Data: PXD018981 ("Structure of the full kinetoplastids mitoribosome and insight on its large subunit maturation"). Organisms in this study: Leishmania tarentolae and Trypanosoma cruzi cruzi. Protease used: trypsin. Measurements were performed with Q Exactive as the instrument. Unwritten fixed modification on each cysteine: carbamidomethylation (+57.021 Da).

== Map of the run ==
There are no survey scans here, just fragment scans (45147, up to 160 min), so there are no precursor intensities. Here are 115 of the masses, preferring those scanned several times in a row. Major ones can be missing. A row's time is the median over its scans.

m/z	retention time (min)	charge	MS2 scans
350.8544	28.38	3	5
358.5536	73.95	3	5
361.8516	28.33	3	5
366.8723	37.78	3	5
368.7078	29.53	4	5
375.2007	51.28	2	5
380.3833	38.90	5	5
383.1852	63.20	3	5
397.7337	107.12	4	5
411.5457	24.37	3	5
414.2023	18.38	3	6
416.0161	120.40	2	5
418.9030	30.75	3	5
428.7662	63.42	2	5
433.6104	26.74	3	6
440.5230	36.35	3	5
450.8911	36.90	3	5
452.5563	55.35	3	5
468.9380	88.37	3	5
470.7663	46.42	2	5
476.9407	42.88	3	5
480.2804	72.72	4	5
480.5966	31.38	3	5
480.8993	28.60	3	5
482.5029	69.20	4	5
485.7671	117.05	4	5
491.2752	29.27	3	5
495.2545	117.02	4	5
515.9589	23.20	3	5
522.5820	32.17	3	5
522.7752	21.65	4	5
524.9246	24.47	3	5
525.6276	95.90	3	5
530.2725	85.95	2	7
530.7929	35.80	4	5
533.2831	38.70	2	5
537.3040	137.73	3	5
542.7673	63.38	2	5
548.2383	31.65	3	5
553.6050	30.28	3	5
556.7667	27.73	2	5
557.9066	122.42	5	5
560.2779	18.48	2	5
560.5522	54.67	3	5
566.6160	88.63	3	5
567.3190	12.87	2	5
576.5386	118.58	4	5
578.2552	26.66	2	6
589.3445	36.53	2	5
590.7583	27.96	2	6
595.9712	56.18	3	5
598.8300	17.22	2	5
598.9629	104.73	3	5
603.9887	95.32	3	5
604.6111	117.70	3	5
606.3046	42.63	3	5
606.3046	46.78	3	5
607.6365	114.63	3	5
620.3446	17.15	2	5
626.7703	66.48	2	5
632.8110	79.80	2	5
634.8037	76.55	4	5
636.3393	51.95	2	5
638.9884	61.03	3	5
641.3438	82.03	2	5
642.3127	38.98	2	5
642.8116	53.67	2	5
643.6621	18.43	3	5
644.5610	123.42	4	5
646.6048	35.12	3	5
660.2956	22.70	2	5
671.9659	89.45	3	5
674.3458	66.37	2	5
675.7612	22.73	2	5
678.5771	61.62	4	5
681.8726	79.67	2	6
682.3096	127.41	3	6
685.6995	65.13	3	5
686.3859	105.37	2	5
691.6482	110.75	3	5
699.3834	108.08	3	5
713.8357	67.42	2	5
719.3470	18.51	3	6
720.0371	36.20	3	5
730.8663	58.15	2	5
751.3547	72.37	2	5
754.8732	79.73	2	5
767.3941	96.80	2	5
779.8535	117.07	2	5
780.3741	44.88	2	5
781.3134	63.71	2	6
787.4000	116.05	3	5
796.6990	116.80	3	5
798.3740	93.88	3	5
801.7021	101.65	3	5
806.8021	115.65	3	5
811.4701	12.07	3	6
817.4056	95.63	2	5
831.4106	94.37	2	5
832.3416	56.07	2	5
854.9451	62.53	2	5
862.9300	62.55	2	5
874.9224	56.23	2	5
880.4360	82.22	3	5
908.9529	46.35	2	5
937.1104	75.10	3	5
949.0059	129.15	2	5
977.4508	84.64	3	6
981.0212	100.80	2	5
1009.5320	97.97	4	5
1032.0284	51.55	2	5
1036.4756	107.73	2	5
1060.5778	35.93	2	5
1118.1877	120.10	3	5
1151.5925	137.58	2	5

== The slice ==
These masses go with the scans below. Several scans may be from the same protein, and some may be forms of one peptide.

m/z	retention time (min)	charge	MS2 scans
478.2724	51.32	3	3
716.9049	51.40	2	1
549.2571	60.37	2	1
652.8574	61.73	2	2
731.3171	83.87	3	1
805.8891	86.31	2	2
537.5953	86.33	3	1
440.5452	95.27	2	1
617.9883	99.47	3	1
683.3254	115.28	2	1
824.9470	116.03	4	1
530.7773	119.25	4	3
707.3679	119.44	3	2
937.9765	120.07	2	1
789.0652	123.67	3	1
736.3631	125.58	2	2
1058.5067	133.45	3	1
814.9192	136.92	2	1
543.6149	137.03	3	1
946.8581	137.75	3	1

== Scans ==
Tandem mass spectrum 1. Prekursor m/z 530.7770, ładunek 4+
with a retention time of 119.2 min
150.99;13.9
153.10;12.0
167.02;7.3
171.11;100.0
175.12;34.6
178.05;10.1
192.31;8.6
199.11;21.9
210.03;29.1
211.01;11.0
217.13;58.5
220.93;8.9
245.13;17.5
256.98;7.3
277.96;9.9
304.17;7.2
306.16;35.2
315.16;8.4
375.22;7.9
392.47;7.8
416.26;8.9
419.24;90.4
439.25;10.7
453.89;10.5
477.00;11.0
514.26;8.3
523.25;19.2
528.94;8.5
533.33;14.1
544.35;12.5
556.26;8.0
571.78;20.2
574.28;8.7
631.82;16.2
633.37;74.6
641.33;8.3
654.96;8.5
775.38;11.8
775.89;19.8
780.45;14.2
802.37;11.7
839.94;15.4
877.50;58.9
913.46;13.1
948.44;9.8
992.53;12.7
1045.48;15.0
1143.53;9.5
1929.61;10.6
Putative IDs:
#1 TPPFKDANEKDPFTLLMR | very high
Source protein: Putative metallo-peptidase clan MH family M18 (ECC02_000826, A0A7J6YGR0, Trypanosoma cruzi)
Peak annotations:
- 175.12: y1
- 306.16: y2
- 419.24: y3
- 633.37: y5
- 780.45: y6
- 877.50: y7
- 439.25: y7++
- 992.53: y8
- 775.38: y13++
- 641.33: y16+++
- 199.11: b2
- 171.11: a2
- 217.13: int PF-CO
- 245.13: int PF

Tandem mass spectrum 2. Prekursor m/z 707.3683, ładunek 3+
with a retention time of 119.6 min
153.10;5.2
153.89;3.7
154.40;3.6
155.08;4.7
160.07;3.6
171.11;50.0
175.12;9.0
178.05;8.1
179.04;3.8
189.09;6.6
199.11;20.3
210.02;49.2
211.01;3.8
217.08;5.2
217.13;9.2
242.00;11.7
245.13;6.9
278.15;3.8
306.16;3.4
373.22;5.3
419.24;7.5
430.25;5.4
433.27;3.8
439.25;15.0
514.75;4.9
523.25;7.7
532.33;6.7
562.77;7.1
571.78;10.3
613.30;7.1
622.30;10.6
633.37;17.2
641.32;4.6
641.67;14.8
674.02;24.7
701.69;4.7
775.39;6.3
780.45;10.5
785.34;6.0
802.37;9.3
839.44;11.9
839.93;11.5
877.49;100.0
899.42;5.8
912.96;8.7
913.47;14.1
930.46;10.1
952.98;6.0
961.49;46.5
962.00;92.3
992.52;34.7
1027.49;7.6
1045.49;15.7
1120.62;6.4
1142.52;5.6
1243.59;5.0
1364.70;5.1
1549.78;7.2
Same neutral mass as scan 1, in a different charge state and at about the same time. Shared peaks include that scan's y2, y3, y5, y6, y7, y7++, y8 and y13++.
Putative IDs:
#1 TPPFKDANEKDPFTLLMR | very high
Source protein: Putative metallo-peptidase clan MH family M18 (ECC02_000826, A0A7J6YGR0, Trypanosoma cruzi)
Peak annotations:
- 175.12: y1
- 306.16: y2
- 419.24: y3
- 532.33: y4
- 633.37: y5
- 780.45: y6
- 877.49: y7
- 439.25: y7++
- 992.52: y8
- 1120.62: y9
- 1549.78: y13
- 775.39: y13++
- 839.44: y14++
- 912.96: y15++
- 961.49: y16++
- 199.11: b2
- 1243.59: b11
- 622.30: b11++
- 430.25: y7-H2O++
- 952.98: y16-NH3++
- 278.15: b3-H2O
- 613.30: b11-H2O++
- 171.11: a2
- 701.69: parent-NH3+++
- 217.13: int PF-CO
- 245.13: int PF
- 373.22: int PFK
- 962.00: y16++ isotope

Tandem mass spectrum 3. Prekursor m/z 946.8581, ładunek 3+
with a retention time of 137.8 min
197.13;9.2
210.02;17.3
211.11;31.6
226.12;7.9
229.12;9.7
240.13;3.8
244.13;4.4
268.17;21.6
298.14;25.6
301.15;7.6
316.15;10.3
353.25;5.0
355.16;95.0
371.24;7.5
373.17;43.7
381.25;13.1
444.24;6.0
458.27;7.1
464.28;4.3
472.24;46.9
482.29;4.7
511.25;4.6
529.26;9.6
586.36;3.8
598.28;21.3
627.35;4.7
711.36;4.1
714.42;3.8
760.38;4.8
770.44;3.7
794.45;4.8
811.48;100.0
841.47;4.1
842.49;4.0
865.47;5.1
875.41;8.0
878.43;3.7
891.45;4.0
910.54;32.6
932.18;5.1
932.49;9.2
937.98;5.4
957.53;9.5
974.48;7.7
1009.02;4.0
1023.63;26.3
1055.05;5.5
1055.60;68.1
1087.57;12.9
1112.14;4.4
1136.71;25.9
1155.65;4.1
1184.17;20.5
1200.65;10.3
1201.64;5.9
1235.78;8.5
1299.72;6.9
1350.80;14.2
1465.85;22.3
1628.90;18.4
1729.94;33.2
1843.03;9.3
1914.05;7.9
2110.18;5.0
Putative IDs:
#1 [Acetyl]-SVSGVGSIPVALTYDDVLLVPQKSPVR | very high
Source protein: GMP reductase (GMPR, A0A7J6YFF8, Trypanosoma cruzi)
Peak annotations:
- 371.24: y3
- 458.27: y4
- 586.36: y5
- 714.42: y6
- 811.48: y7
- 910.54: y8
- 1023.63: y9
- 1136.71: y10
- 1235.78: y11
- 1350.80: y12
- 1465.85: y13
- 1628.90: y14
- 1729.94: y15
- 865.47: y15++
- 1843.03: y16
- 1914.05: y17
- 957.53: y17++
- 2110.18: y19
- 1055.60: y19++
- 1112.14: y20++
- 1155.65: y21++
- 1184.17: y22++
- 229.12: b2
- 316.15: b3
- 373.17: b4
- 472.24: b5
- 529.26: b6
- 794.45: y7-NH3
- 211.11: b2-H2O
- 298.14: b3-H2O
- 355.16: b4-H2O
- 511.25: b6-H2O
- 598.28: b7-H2O
- 711.36: b8-H2O
- 444.24: a5
- 197.13: int PV
- 226.12: int PQ
- 244.13: int VSG
- 268.17: int PVA
- 301.15: int SGVG
- 381.25: int IPVA
- 482.29: int PVALT

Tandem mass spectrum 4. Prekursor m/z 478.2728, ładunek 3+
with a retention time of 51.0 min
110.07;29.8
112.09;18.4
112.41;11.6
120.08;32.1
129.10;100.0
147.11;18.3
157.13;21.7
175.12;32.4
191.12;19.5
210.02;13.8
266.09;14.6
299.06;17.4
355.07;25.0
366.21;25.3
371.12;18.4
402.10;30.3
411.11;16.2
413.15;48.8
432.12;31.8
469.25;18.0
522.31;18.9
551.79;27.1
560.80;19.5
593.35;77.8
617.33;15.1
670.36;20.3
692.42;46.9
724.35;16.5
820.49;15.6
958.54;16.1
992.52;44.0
Putative IDs:
#1 KAIQGDGAVARPHL | very high
Source protein: Putative metallo-peptidase clan MH family M18 (ECC02_000826, A0A7J6YGR0, Trypanosoma cruzi)
Peak annotations:
- 366.21: y3
- 522.31: y4
- 593.35: y5
- 692.42: y6
- 820.49: y8
- 992.52: y10
- 560.80: y11++
- 617.33: y12++
- 670.36: b7
- 551.79: y11-H2O++
- 724.35: b8-NH3
- 110.07: H immonium
- 112.09: R-NH3 immonium

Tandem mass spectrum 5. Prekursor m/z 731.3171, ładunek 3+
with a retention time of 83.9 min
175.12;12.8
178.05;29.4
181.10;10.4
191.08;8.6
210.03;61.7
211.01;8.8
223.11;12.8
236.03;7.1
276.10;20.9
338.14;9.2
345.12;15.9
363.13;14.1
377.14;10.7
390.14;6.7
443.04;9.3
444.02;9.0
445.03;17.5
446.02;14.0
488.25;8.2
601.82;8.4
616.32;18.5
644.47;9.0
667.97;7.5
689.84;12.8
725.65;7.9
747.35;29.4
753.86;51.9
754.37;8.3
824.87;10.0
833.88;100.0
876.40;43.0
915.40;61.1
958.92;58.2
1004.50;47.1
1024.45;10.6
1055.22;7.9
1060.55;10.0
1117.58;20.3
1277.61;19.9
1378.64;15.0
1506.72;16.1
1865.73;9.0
Putative IDs:
#1 SGMSYCGATCIKEMQQNAR | very high
Source protein: GMP reductase (GMPR, A0A7J6YFF8, Trypanosoma cruzi)
Peak annotations:
- 175.12: y1
- 488.25: y4
- 616.32: y5
- 747.35: y6
- 876.40: y7
- 1004.50: y8
- 1117.58: y9
- 1277.61: y10
- 1378.64: y11
- 689.84: y11++
- 1506.72: y13
- 753.86: y13++
- 833.88: y14++
- 915.40: y15++
- 958.92: y16++
- 1024.45: y17++
- 276.10: b3
- 363.13: b4
- 824.87: y14-H2O++
- 345.12: b4-H2O
- 725.65: parent-NH3+++

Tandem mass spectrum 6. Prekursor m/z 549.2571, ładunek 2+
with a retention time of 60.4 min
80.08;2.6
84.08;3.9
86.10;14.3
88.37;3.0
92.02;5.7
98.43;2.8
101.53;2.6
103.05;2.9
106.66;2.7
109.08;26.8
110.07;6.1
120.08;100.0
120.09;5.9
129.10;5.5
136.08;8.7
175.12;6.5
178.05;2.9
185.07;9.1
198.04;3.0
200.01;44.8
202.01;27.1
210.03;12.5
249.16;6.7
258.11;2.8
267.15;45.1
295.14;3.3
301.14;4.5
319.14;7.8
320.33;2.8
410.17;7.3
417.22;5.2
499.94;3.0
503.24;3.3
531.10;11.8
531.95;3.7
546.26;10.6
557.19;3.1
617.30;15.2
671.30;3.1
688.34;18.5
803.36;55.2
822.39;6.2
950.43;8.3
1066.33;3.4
Putative IDs:
#1 FFDAAEQNR | very high
Source protein: Fungal lipase-type domain-containing protein (C3747_1g58, A0A2V2XP68, Trypanosoma cruzi)
Peak annotations:
- 175.12: y1
- 417.22: y3
- 546.26: y4
- 617.30: y5
- 688.34: y6
- 803.36: y7
- 950.43: y8
- 295.14: b2
- 410.17: b3
- 267.15: a2
- 120.08: F immonium

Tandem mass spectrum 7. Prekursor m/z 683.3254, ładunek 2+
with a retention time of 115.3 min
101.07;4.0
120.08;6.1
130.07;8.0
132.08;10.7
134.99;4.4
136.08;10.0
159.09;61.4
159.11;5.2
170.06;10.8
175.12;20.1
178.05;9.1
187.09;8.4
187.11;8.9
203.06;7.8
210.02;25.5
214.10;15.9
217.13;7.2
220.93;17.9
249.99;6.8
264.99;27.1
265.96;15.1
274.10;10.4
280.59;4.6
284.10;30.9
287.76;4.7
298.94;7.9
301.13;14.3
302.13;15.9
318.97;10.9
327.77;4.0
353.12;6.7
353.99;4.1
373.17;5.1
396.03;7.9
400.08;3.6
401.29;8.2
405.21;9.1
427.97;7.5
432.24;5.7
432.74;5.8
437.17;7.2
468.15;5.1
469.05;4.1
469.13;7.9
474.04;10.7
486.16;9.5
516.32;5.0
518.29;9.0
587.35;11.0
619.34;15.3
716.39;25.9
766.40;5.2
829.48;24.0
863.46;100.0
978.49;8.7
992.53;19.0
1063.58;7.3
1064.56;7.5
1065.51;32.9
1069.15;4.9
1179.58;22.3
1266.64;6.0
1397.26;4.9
Putative IDs:
#1 WNSDPFTLTER | very high
Source protein: Putative metallo-peptidase clan MH family M18 (ECC02_000826, A0A7J6YGR0, Trypanosoma cruzi)
Peak annotations:
- 175.12: y1
- 405.21: y3
- 518.29: y4
- 619.34: y5
- 766.40: y6
- 863.46: y7
- 432.24: y7++
- 978.49: y8
- 1065.51: y9
- 1179.58: y10
- 301.13: b2
- 284.10: b2-NH3
- 486.16: b4-NH3
- 203.06: int SD
- 120.08: F immonium
- 159.09: W immonium
- 432.74: y7++ isotope
Probable second peptide in the scan: VSDAYLEADILR [z=2] - b2 187.11, b3 302.13, b4 373.17, y3 401.29, y5 587.35, y7 829.48, y8 992.53, y9 1063.58

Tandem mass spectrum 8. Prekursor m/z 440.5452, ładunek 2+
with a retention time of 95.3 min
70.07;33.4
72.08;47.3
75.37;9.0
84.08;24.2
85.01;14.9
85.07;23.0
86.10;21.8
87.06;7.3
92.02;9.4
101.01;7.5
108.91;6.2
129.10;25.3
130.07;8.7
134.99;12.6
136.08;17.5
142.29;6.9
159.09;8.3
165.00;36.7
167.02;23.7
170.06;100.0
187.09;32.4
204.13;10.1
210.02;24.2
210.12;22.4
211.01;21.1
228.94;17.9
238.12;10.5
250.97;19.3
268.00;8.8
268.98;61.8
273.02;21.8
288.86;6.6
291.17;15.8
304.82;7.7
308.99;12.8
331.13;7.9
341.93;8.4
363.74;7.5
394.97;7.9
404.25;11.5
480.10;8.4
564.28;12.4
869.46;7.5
Putative IDs: no reliable match

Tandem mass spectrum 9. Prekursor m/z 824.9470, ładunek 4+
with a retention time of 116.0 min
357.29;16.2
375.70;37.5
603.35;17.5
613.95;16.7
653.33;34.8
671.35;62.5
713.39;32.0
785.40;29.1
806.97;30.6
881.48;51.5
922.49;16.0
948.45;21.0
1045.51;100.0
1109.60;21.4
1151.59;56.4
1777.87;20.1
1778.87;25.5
Putative IDs:
#1 RAEGGVTPILGGPLAKPQHAADIPYYYGNIR at M+2 | low
Source protein: Uncharacterized protein (ECC02_006429, A0A7J6Y2Z1, Trypanosoma cruzi), if the peptide is right
Peak annotations:
- 785.40: y6
- 948.45: y7
- 1045.51: y8
- 1777.87: y15
- 671.35: b7
- 881.48: b9
- 375.70: b8-H2O++
- 1778.87: y15 isotope

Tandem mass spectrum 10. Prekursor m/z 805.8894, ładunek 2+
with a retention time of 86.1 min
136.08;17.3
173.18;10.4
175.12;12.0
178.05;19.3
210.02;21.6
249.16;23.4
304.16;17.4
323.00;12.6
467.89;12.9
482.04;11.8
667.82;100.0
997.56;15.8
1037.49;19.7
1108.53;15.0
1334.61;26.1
Putative IDs:
#1 YLPEAEAEKFEER | high
Source protein: Putative metallo-peptidase clan MH family M18 (ECC02_000826, A0A7J6YGR0, Trypanosoma cruzi)
Peak annotations:
- 175.12: y1
- 304.16: y2
- 1037.49: y8
- 1108.53: y9
- 1334.61: y11
- 667.82: y11++
- 249.16: a2
- 136.08: Y immonium

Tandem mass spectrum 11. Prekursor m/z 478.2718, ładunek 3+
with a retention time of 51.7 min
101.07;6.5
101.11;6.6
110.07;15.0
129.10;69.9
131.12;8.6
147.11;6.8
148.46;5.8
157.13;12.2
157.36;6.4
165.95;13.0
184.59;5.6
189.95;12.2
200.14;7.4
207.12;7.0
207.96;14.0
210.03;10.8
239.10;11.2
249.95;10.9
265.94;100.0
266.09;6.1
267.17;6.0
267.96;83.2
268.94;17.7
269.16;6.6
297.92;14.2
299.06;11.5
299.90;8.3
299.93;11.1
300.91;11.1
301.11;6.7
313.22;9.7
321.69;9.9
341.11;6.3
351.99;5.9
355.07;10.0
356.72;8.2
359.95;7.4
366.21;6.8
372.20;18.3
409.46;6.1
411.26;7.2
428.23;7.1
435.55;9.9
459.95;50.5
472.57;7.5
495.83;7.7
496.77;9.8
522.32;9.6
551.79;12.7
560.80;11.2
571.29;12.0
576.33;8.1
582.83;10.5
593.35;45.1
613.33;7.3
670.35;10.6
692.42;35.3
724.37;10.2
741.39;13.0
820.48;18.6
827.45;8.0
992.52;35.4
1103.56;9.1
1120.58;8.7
The same precursor as scan 4. Recurring here: that scan's b7, y3, y4, y5, y6, y8, y10 and y11++.
Putative IDs:
#1 KAIQGDGAVARPHL | very high
Source protein: Putative metallo-peptidase clan MH family M18 (ECC02_000826, A0A7J6YGR0, Trypanosoma cruzi)
Peak annotations:
- 269.16: y2
- 366.21: y3
- 522.32: y4
- 593.35: y5
- 692.42: y6
- 820.48: y8
- 992.52: y10
- 496.77: y10++
- 1120.58: y11
- 560.80: y11++
- 200.14: b2
- 313.22: b3
- 613.33: b6
- 670.35: b7
- 741.39: b8
- 582.83: b12++
- 1103.56: y11-NH3
- 551.79: y11-H2O++
- 724.37: b8-NH3
- 101.11: a1
- 301.11: int QGD
- 101.07: Q immonium
- 110.07: H immonium

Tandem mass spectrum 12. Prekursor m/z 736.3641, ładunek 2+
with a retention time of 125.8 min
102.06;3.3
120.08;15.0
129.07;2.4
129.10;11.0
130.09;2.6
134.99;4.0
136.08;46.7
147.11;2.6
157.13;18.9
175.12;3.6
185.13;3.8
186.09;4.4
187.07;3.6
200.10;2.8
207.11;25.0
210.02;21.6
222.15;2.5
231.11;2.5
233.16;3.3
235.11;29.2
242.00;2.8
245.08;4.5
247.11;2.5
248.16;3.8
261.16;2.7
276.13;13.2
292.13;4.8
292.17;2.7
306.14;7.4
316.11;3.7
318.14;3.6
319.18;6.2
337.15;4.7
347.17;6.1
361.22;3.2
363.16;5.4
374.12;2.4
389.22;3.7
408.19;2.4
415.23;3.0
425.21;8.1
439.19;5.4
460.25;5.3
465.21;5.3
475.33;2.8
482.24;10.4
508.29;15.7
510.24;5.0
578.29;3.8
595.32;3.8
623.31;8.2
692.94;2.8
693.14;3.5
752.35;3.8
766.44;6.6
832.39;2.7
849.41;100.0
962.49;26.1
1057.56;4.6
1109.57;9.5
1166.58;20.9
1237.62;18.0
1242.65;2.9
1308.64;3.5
Putative IDs:
#1 YAAGFLPEDYIGR | very high
Source protein: Fungal lipase-type domain-containing protein (C3747_1g58, A0A2V2XP68, Trypanosoma cruzi)
Peak annotations:
- 175.12: y1
- 508.29: y4
- 752.35: y6
- 425.21: y7++
- 962.49: y8
- 1109.57: y9
- 1166.58: y10
- 1237.62: y11
- 1308.64: y12
- 235.11: b2
- 306.14: b3
- 363.16: b4
- 510.24: b5
- 623.31: b6
- 849.41: b8
- 832.39: y7-NH3
- 207.11: a2
- 482.24: a5
- 129.07: int AG
- 200.10: int AAG
- 233.16: int FL-CO
- 245.08: int ED
- 261.16: int FL
- 276.13: int AGF
- 347.17: int AAGF
- 389.22: int AGFL
- 415.23: int GFLP
- 102.06: E immonium
- 120.08: F immonium
- 136.08: Y immonium

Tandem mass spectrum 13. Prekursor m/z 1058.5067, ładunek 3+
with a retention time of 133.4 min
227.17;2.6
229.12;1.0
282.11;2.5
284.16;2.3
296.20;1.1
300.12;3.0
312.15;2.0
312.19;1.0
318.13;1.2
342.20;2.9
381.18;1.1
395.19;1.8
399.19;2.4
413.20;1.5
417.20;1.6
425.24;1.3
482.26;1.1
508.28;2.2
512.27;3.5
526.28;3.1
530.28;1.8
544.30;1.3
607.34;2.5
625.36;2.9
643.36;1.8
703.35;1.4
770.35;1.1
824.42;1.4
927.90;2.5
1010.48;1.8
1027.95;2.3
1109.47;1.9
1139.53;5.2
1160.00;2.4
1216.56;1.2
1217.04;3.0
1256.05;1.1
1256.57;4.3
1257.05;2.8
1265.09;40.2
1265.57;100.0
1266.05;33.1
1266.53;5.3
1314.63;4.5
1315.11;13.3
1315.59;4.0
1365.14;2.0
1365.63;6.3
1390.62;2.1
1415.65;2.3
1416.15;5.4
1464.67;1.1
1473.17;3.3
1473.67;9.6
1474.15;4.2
Putative IDs:
#1 LLDTTVPLTYAEGEEVWDEGEYAQMRR at M+2 | very high
Source protein: Fungal lipase-type domain-containing protein (C3747_1g58, A0A2V2XP68, Trypanosoma cruzi)
Peak annotations:
- 824.42: y6
- 1010.48: y8
- 1139.53: y9
- 770.35: y12++
- 927.90: y15++
- 1027.95: y17++
- 1109.47: y18++
- 1160.00: y19++
- 1216.56: y20++
- 1265.09: y21++
- 1314.63: y22++
- 1365.14: y23++
- 1415.65: y24++
- 1473.17: y25++
- 227.17: b2
- 342.20: b3
- 544.30: b5
- 643.36: b6
- 1256.05: y21-H2O++
- 1256.57: y21-NH3++
- 1464.67: y25-NH3++
- 425.24: b4-H2O
- 526.28: b5-H2O
- 625.36: b6-H2O
- 300.12: int DTT-H2O
- 318.13: int DTT
- 417.20: int DTTV
- 1365.63: y23++ isotope
- 1416.15: y24++ isotope
- 1473.67: y25++ isotope

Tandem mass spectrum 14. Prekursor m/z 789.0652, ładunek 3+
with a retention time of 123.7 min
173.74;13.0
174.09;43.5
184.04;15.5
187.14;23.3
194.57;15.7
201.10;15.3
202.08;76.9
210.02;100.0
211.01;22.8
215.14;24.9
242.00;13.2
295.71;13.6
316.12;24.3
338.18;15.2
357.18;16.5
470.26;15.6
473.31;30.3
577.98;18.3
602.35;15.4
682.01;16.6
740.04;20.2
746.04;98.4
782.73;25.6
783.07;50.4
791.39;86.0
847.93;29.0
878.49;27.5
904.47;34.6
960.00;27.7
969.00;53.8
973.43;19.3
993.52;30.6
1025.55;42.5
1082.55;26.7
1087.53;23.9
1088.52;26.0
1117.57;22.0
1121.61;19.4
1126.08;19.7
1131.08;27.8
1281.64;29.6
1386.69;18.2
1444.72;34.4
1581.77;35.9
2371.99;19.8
Putative IDs:
#1 NSNLELIHYCKDYLEGLGVK | very high
Source protein: Putative metallo-peptidase clan MH family M18 (ECC02_000826, A0A7J6YGR0, Trypanosoma cruzi)
Peak annotations:
- 473.31: y5
- 602.35: y6
- 878.49: y8
- 993.52: y9
- 1121.61: y10
- 1281.64: y11
- 1444.72: y12
- 1581.77: y13
- 791.39: y13++
- 847.93: y14++
- 904.47: y15++
- 969.00: y16++
- 1025.55: y17++
- 1082.55: y18++
- 1126.08: y19++
- 202.08: b2
- 316.12: b3
- 960.00: y16-H2O++
- 1117.57: y19-NH3++
- 174.09: a2
- 783.07: parent-H2O+++
- 357.18: int NLE
- 470.26: int NLEL

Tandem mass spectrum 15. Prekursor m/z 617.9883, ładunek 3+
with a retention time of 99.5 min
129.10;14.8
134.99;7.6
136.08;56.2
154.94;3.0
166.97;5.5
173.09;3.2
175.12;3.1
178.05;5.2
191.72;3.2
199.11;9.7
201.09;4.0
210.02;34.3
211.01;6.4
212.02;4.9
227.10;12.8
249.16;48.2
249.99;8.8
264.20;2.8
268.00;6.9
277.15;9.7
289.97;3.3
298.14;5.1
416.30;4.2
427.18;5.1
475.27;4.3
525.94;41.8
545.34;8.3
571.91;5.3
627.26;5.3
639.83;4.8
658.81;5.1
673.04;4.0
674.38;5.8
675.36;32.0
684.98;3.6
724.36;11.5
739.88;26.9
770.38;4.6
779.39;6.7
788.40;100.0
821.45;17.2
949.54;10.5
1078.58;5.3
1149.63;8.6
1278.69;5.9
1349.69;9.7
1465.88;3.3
Against scan 10, this peptide measures about 241.18 Da heavier. Moved by the same mass, divided by the ion's charge: scan 10's y1 to 416.30 (y3 here), y2 to 545.34 (y4 here), y9 to 1349.69 (y11 here), y11++ to 788.40 (y13++ here).
Putative IDs:
#1 YLPEAEAEKFEERIK | very high
Source protein: Putative metallo-peptidase clan MH family M18 (ECC02_000826, A0A7J6YGR0, Trypanosoma cruzi)
Peak annotations:
- 416.30: y3
- 545.34: y4
- 674.38: y5
- 821.45: y6
- 949.54: y7
- 475.27: y7++
- 1078.58: y8
- 1149.63: y9
- 639.83: y10++
- 1349.69: y11
- 675.36: y11++
- 739.88: y12++
- 788.40: y13++
- 525.94: y13+++
- 277.15: b2
- 129.10: y1-H2O
- 779.39: y13-H2O++
- 249.16: a2
- 199.11: int PE-CO
- 201.09: int EA
- 227.10: int PE
- 298.14: int PEA
- 427.18: int PEAE
- 627.26: int PEAEAE
- 136.08: Y immonium

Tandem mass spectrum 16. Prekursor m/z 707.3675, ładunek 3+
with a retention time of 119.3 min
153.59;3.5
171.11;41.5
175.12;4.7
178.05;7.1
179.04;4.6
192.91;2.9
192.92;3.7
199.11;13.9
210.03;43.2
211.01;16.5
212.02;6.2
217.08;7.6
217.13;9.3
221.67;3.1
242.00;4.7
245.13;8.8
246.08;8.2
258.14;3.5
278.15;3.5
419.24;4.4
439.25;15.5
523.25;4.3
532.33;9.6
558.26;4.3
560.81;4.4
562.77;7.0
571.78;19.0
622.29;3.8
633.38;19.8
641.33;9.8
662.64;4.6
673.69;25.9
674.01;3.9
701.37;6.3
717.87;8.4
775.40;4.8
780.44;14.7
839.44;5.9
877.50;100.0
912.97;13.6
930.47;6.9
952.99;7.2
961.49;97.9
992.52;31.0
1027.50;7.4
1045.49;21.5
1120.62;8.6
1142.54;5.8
Same neutral mass as scan 1, at another charge and at about the same time. Shared peaks include that scan's y3, y5, y6, y7, y7++, y8, y13++ and y16+++.
Putative IDs:
#1 TPPFKDANEKDPFTLLMR | very high
Source protein: Putative metallo-peptidase clan MH family M18 (ECC02_000826, A0A7J6YGR0, Trypanosoma cruzi)
Peak annotations:
- 175.12: y1
- 419.24: y3
- 532.33: y4
- 633.38: y5
- 780.44: y6
- 877.50: y7
- 439.25: y7++
- 992.52: y8
- 1120.62: y9
- 560.81: y9++
- 717.87: y12++
- 775.40: y13++
- 839.44: y14++
- 912.97: y15++
- 961.49: y16++
- 641.33: y16+++
- 673.69: y17+++
- 199.11: b2
- 952.99: y16-NH3++
- 278.15: b3-H2O
- 171.11: a2
- 701.37: parent-H2O+++
- 217.13: int PF-CO
- 245.13: int PF

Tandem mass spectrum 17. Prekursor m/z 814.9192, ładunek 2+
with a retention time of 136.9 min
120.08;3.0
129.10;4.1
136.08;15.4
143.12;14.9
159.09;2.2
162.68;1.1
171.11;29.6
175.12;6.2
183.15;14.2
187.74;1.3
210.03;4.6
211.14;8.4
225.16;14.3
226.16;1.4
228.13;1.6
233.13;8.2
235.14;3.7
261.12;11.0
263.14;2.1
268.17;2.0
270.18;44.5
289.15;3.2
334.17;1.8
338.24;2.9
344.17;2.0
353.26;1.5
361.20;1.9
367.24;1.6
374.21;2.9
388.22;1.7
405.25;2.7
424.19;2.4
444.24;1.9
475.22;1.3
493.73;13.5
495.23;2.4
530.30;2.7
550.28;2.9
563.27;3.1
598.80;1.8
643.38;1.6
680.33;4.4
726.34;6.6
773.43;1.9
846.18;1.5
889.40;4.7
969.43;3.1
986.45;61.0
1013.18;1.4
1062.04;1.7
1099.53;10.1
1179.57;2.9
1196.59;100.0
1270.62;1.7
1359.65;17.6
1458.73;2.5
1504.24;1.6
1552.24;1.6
Putative IDs:
#1 GLVYPLPYYAMWR | very high
Source protein: Uncharacterized protein (LtaPh_0301400, A0A640KCN9, Leishmania tarentolae)
Peak annotations:
- 175.12: y1
- 361.20: y2
- 563.27: y4
- 726.34: y5
- 889.40: y6
- 986.45: y7
- 493.73: y7++
- 1099.53: y8
- 550.28: y8++
- 1196.59: y9
- 598.80: y9++
- 1359.65: y10
- 680.33: y10++
- 1458.73: y11
- 171.11: b2
- 270.18: b3
- 530.30: b5
- 643.38: b6
- 344.17: y2-NH3
- 475.22: y3-NH3
- 969.43: y7-NH3
- 1179.57: y9-NH3
- 143.12: a2
- 183.15: int PL-CO
- 211.14: int PL
- 233.13: int YP-CO
- 235.14: int VY-CO
- 261.12: int YP
- 263.14: int VY
- 374.21: int YPL
- 424.19: int PYY
- 495.23: int PYYA
- 136.08: Y immonium
- 159.09: W immonium

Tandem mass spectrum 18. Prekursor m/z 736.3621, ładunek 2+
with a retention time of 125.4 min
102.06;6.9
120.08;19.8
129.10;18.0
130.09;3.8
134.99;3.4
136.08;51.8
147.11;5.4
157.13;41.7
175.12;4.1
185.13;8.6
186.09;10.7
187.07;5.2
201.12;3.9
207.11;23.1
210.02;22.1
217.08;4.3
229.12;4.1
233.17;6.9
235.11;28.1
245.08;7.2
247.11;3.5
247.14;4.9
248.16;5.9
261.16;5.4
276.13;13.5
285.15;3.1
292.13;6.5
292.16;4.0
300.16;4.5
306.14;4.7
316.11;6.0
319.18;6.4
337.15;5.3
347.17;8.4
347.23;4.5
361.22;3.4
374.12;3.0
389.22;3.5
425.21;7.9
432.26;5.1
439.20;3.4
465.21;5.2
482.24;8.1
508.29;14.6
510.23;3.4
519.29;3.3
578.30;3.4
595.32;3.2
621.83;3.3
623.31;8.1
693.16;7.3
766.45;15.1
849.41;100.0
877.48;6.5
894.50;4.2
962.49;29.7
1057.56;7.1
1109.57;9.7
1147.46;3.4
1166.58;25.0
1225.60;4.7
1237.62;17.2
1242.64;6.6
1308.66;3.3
Same precursor as scan 12 and at about the same time. Recurring here: that scan's b8, y1, y4, y7++, y8, y10, y11 and y12.
Putative IDs:
#1 YAAGFLPEDYIGR | very high
Source protein: Fungal lipase-type domain-containing protein (C3747_1g58, A0A2V2XP68, Trypanosoma cruzi)
Peak annotations:
- 175.12: y1
- 508.29: y4
- 425.21: y7++
- 962.49: y8
- 1166.58: y10
- 1237.62: y11
- 1308.66: y12
- 235.11: b2
- 306.14: b3
- 510.23: b5
- 623.31: b6
- 849.41: b8
- 207.11: a2
- 482.24: a5
- 595.32: a6
- 217.08: int ED-CO
- 233.17: int FL-CO
- 245.08: int ED
- 261.16: int FL
- 276.13: int AGF
- 347.17: int AAGF
- 389.22: int AGFL
- 102.06: E immonium
- 120.08: F immonium
- 136.08: Y immonium

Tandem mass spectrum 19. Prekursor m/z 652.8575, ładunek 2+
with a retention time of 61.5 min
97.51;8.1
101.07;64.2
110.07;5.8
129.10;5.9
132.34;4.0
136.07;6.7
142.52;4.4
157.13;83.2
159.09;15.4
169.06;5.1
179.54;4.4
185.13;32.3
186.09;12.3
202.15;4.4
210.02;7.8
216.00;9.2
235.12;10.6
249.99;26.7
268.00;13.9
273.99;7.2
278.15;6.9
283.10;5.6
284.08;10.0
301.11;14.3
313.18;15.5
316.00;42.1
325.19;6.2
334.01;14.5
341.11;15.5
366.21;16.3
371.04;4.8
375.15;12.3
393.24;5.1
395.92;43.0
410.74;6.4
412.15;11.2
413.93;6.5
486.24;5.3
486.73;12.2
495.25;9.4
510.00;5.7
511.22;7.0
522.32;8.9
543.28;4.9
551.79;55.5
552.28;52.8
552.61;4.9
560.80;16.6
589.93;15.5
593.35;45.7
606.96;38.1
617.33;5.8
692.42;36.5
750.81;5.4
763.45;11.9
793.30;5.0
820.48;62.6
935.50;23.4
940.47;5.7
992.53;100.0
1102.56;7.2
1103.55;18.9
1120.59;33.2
Compared with scan 11, this peptide measures about 128.09 Da lighter. The peaks in common include scan 11's y3, y4, y5, y6, y8, y10, y11 and y11++. Shifted by that mass: that scan's b3 to 185.13 (b2 here).
Putative IDs:
#1 AIQGDGAVARPHL | very high
Source protein: Putative metallo-peptidase clan MH family M18 (ECC02_000826, A0A7J6YGR0, Trypanosoma cruzi)
Peak annotations:
- 366.21: y3
- 522.32: y4
- 593.35: y5
- 692.42: y6
- 763.45: y7
- 820.48: y8
- 410.74: y8++
- 935.50: y9
- 992.53: y10
- 1120.59: y11
- 560.80: y11++
- 617.33: y12++
- 185.13: b2
- 313.18: b3
- 1102.56: y11-H2O
- 1103.55: y11-NH3
- 551.79: y11-H2O++
- 552.28: y11-NH3++
- 157.13: a2
- 186.09: int QG
- 235.12: int PH
- 301.11: int QGD
- 101.07: Q immonium
- 110.07: H immonium

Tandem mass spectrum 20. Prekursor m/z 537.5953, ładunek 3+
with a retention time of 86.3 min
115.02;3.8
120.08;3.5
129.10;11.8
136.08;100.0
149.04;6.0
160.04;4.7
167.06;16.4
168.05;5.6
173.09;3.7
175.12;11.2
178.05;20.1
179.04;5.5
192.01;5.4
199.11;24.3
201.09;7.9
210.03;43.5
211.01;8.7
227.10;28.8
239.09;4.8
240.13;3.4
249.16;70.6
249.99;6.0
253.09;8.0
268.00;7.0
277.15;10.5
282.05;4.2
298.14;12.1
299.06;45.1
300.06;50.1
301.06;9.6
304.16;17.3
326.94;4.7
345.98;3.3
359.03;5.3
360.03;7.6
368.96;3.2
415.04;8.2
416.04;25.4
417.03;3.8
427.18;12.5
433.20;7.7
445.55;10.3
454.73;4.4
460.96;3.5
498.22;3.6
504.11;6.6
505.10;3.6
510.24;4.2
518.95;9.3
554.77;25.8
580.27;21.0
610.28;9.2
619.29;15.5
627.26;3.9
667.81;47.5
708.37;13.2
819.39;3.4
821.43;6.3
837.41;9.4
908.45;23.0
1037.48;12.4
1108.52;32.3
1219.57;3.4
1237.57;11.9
The same neutral mass as scan 10, in a different charge state and at about the same time. The peaks in common include that scan's y1, y2, y8, y9 and y11++.
Putative IDs:
#1 YLPEAEAEKFEER | very high
Source protein: Putative metallo-peptidase clan MH family M18 (ECC02_000826, A0A7J6YGR0, Trypanosoma cruzi)
Peak annotations:
- 175.12: y1
- 304.16: y2
- 433.20: y3
- 580.27: y4
- 708.37: y5
- 837.41: y6
- 908.45: y7
- 454.73: y7++
- 1037.48: y8
- 1108.52: y9
- 554.77: y9++
- 1237.57: y10
- 619.29: y10++
- 667.81: y11++
- 445.55: y11+++
- 277.15: b2
- 819.39: y6-H2O
- 510.24: y8-H2O++
- 610.28: y10-H2O++
- 249.16: a2
- 173.09: int EA-CO
- 199.11: int PE-CO
- 201.09: int EA
- 227.10: int PE
- 298.14: int PEA
- 427.18: int PEAE
- 498.22: int PEAEA
- 627.26: int PEAEAE
- 120.08: F immonium
- 136.08: Y immonium

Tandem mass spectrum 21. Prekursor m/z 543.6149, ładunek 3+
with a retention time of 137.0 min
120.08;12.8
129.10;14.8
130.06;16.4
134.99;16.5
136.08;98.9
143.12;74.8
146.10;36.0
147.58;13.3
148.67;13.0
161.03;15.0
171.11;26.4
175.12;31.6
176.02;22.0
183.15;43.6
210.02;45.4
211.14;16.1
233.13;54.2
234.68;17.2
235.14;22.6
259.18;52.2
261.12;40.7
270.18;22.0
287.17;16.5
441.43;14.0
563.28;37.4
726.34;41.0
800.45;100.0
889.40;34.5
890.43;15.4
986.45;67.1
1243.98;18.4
Same neutral mass as scan 17, in a different charge state and at about the same time. Recurring here: that scan's b2, b3, y1, y4, y5, y6 and y7.
Putative IDs:
#1 GLVYPLPYYAMWR | very high
Source protein: Uncharacterized protein (LtaPh_0301400, A0A640KCN9, Leishmania tarentolae)
Peak annotations:
- 175.12: y1
- 563.28: y4
- 726.34: y5
- 889.40: y6
- 986.45: y7
- 171.11: b2
- 270.18: b3
- 143.12: a2
- 183.15: int PL-CO
- 211.14: int PL
- 233.13: int YP-CO
- 261.12: int YP
- 136.08: Y immonium

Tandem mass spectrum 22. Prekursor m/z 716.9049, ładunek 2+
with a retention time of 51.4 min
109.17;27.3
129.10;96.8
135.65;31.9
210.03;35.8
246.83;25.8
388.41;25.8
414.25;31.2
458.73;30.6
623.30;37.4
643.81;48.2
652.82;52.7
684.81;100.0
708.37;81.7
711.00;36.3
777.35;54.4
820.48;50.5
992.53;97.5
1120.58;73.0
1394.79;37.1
Same neutral mass as scan 11, at another charge and at about the same time. Recurring here: scan 11's y8, y10 and y11.
Putative IDs:
#1 KAIQGDGAVARPHL | low
Source protein: Putative metallo-peptidase clan MH family M18 (ECC02_000826, A0A7J6YGR0, Trypanosoma cruzi), if the peptide is right
Peak annotations:
- 820.48: y8
- 992.53: y10
- 1120.58: y11

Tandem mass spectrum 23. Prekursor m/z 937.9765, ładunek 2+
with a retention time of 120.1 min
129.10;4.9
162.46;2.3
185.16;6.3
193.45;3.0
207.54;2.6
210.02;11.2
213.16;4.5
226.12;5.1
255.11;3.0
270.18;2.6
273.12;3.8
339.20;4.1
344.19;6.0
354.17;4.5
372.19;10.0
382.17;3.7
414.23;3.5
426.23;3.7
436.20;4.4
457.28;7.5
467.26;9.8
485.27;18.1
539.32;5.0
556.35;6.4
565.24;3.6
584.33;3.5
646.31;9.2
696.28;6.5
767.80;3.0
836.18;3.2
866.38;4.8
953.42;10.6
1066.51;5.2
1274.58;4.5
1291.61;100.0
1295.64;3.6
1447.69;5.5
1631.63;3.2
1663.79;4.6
Putative IDs:
#1 LVAGSGVPQLSAVMECTR | very high
Source protein: GMP reductase (GMPR, A0A7J6YFF8, Trypanosoma cruzi)
Peak annotations:
- 436.20: y3
- 565.24: y4
- 696.28: y5
- 866.38: y7
- 953.42: y8
- 1066.51: y9
- 1291.61: y11
- 646.31: y11++
- 1447.69: y13
- 213.16: b2
- 485.27: b6
- 584.33: b7
- 1274.58: y11-NH3
- 467.26: b6-H2O
- 185.16: a2
- 457.28: a6
- 556.35: a7
- 226.12: int PQ
- 273.12: int AGSG
- 339.20: int PQL
- 426.23: int PQLS

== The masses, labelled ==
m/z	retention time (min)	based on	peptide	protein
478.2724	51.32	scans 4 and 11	KAIQGDGAVARPHL	Putative metallo-peptidase clan MH family M18 (A0A7J6YGR0)
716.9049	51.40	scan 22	KAIQGDGAVARPHL (uncertain)	Putative metallo-peptidase clan MH family M18 (A0A7J6YGR0), if the peptide is right
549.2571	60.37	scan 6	FFDAAEQNR	Fungal lipase-type domain-containing protein (A0A2V2XP68)
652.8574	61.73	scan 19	AIQGDGAVARPHL	Putative metallo-peptidase clan MH family M18 (A0A7J6YGR0)
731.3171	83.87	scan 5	SGMSYCGATCIKEMQQNAR	GMPR
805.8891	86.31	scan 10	YLPEAEAEKFEER	Putative metallo-peptidase clan MH family M18 (A0A7J6YGR0)
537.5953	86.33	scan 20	YLPEAEAEKFEER	Putative metallo-peptidase clan MH family M18 (A0A7J6YGR0)
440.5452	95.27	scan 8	unassigned	-
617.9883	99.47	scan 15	YLPEAEAEKFEERIK	Putative metallo-peptidase clan MH family M18 (A0A7J6YGR0)
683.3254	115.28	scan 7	WNSDPFTLTER	Putative metallo-peptidase clan MH family M18 (A0A7J6YGR0)
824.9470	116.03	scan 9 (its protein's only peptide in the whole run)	RAEGGVTPILGGPLAKPQHAADIPYYYGNIR at M+2 (uncertain)	Uncharacterized protein (A0A7J6Y2Z1), if the peptide is right (rests on one peptide)
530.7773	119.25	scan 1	TPPFKDANEKDPFTLLMR	Putative metallo-peptidase clan MH family M18 (A0A7J6YGR0)
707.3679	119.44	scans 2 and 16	TPPFKDANEKDPFTLLMR	Putative metallo-peptidase clan MH family M18 (A0A7J6YGR0)
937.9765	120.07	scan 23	LVAGSGVPQLSAVMECTR	GMPR
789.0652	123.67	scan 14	NSNLELIHYCKDYLEGLGVK	Putative metallo-peptidase clan MH family M18 (A0A7J6YGR0)
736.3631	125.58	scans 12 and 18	YAAGFLPEDYIGR	Fungal lipase-type domain-containing protein (A0A2V2XP68)
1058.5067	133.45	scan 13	LLDTTVPLTYAEGEEVWDEGEYAQMRR at M+2	Fungal lipase-type domain-containing protein (A0A2V2XP68)
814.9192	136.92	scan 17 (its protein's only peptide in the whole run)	GLVYPLPYYAMWR	Uncharacterized protein (A0A640KCN9) (rests on one peptide)
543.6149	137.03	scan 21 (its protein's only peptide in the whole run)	GLVYPLPYYAMWR	Uncharacterized protein (A0A640KCN9) (rests on one peptide)
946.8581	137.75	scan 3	[Acetyl]-SVSGVGSIPVALTYDDVLLVPQKSPVR	GMPR

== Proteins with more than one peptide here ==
- Scans 1, 2, 4, 7, 10, 11, 14, 15, 16, 19 and 20: 7 peptides of Putative metallo-peptidase clan MH family M18 (ECC02_000826, A0A7J6YGR0, Trypanosoma cruzi). These scans cover residues 76-95, 140-150, 320-334, 362-379 and 438-451 of its 451 residues. Scan 22 may belong here too.
- Scans 3, 5 and 23: 3 peptides of GMP reductase (GMPR, A0A7J6YFF8, Trypanosoma cruzi). These scans cover residues 2-28, 322-339 and 453-471 of its 491 residues.
- Scans 6, 12, 13 and 18: 3 peptides of Fungal lipase-type domain-containing protein (C3747_1g58, A0A2V2XP68, Trypanosoma cruzi). These scans cover residues 45-53 and 471-510 of its 523 residues.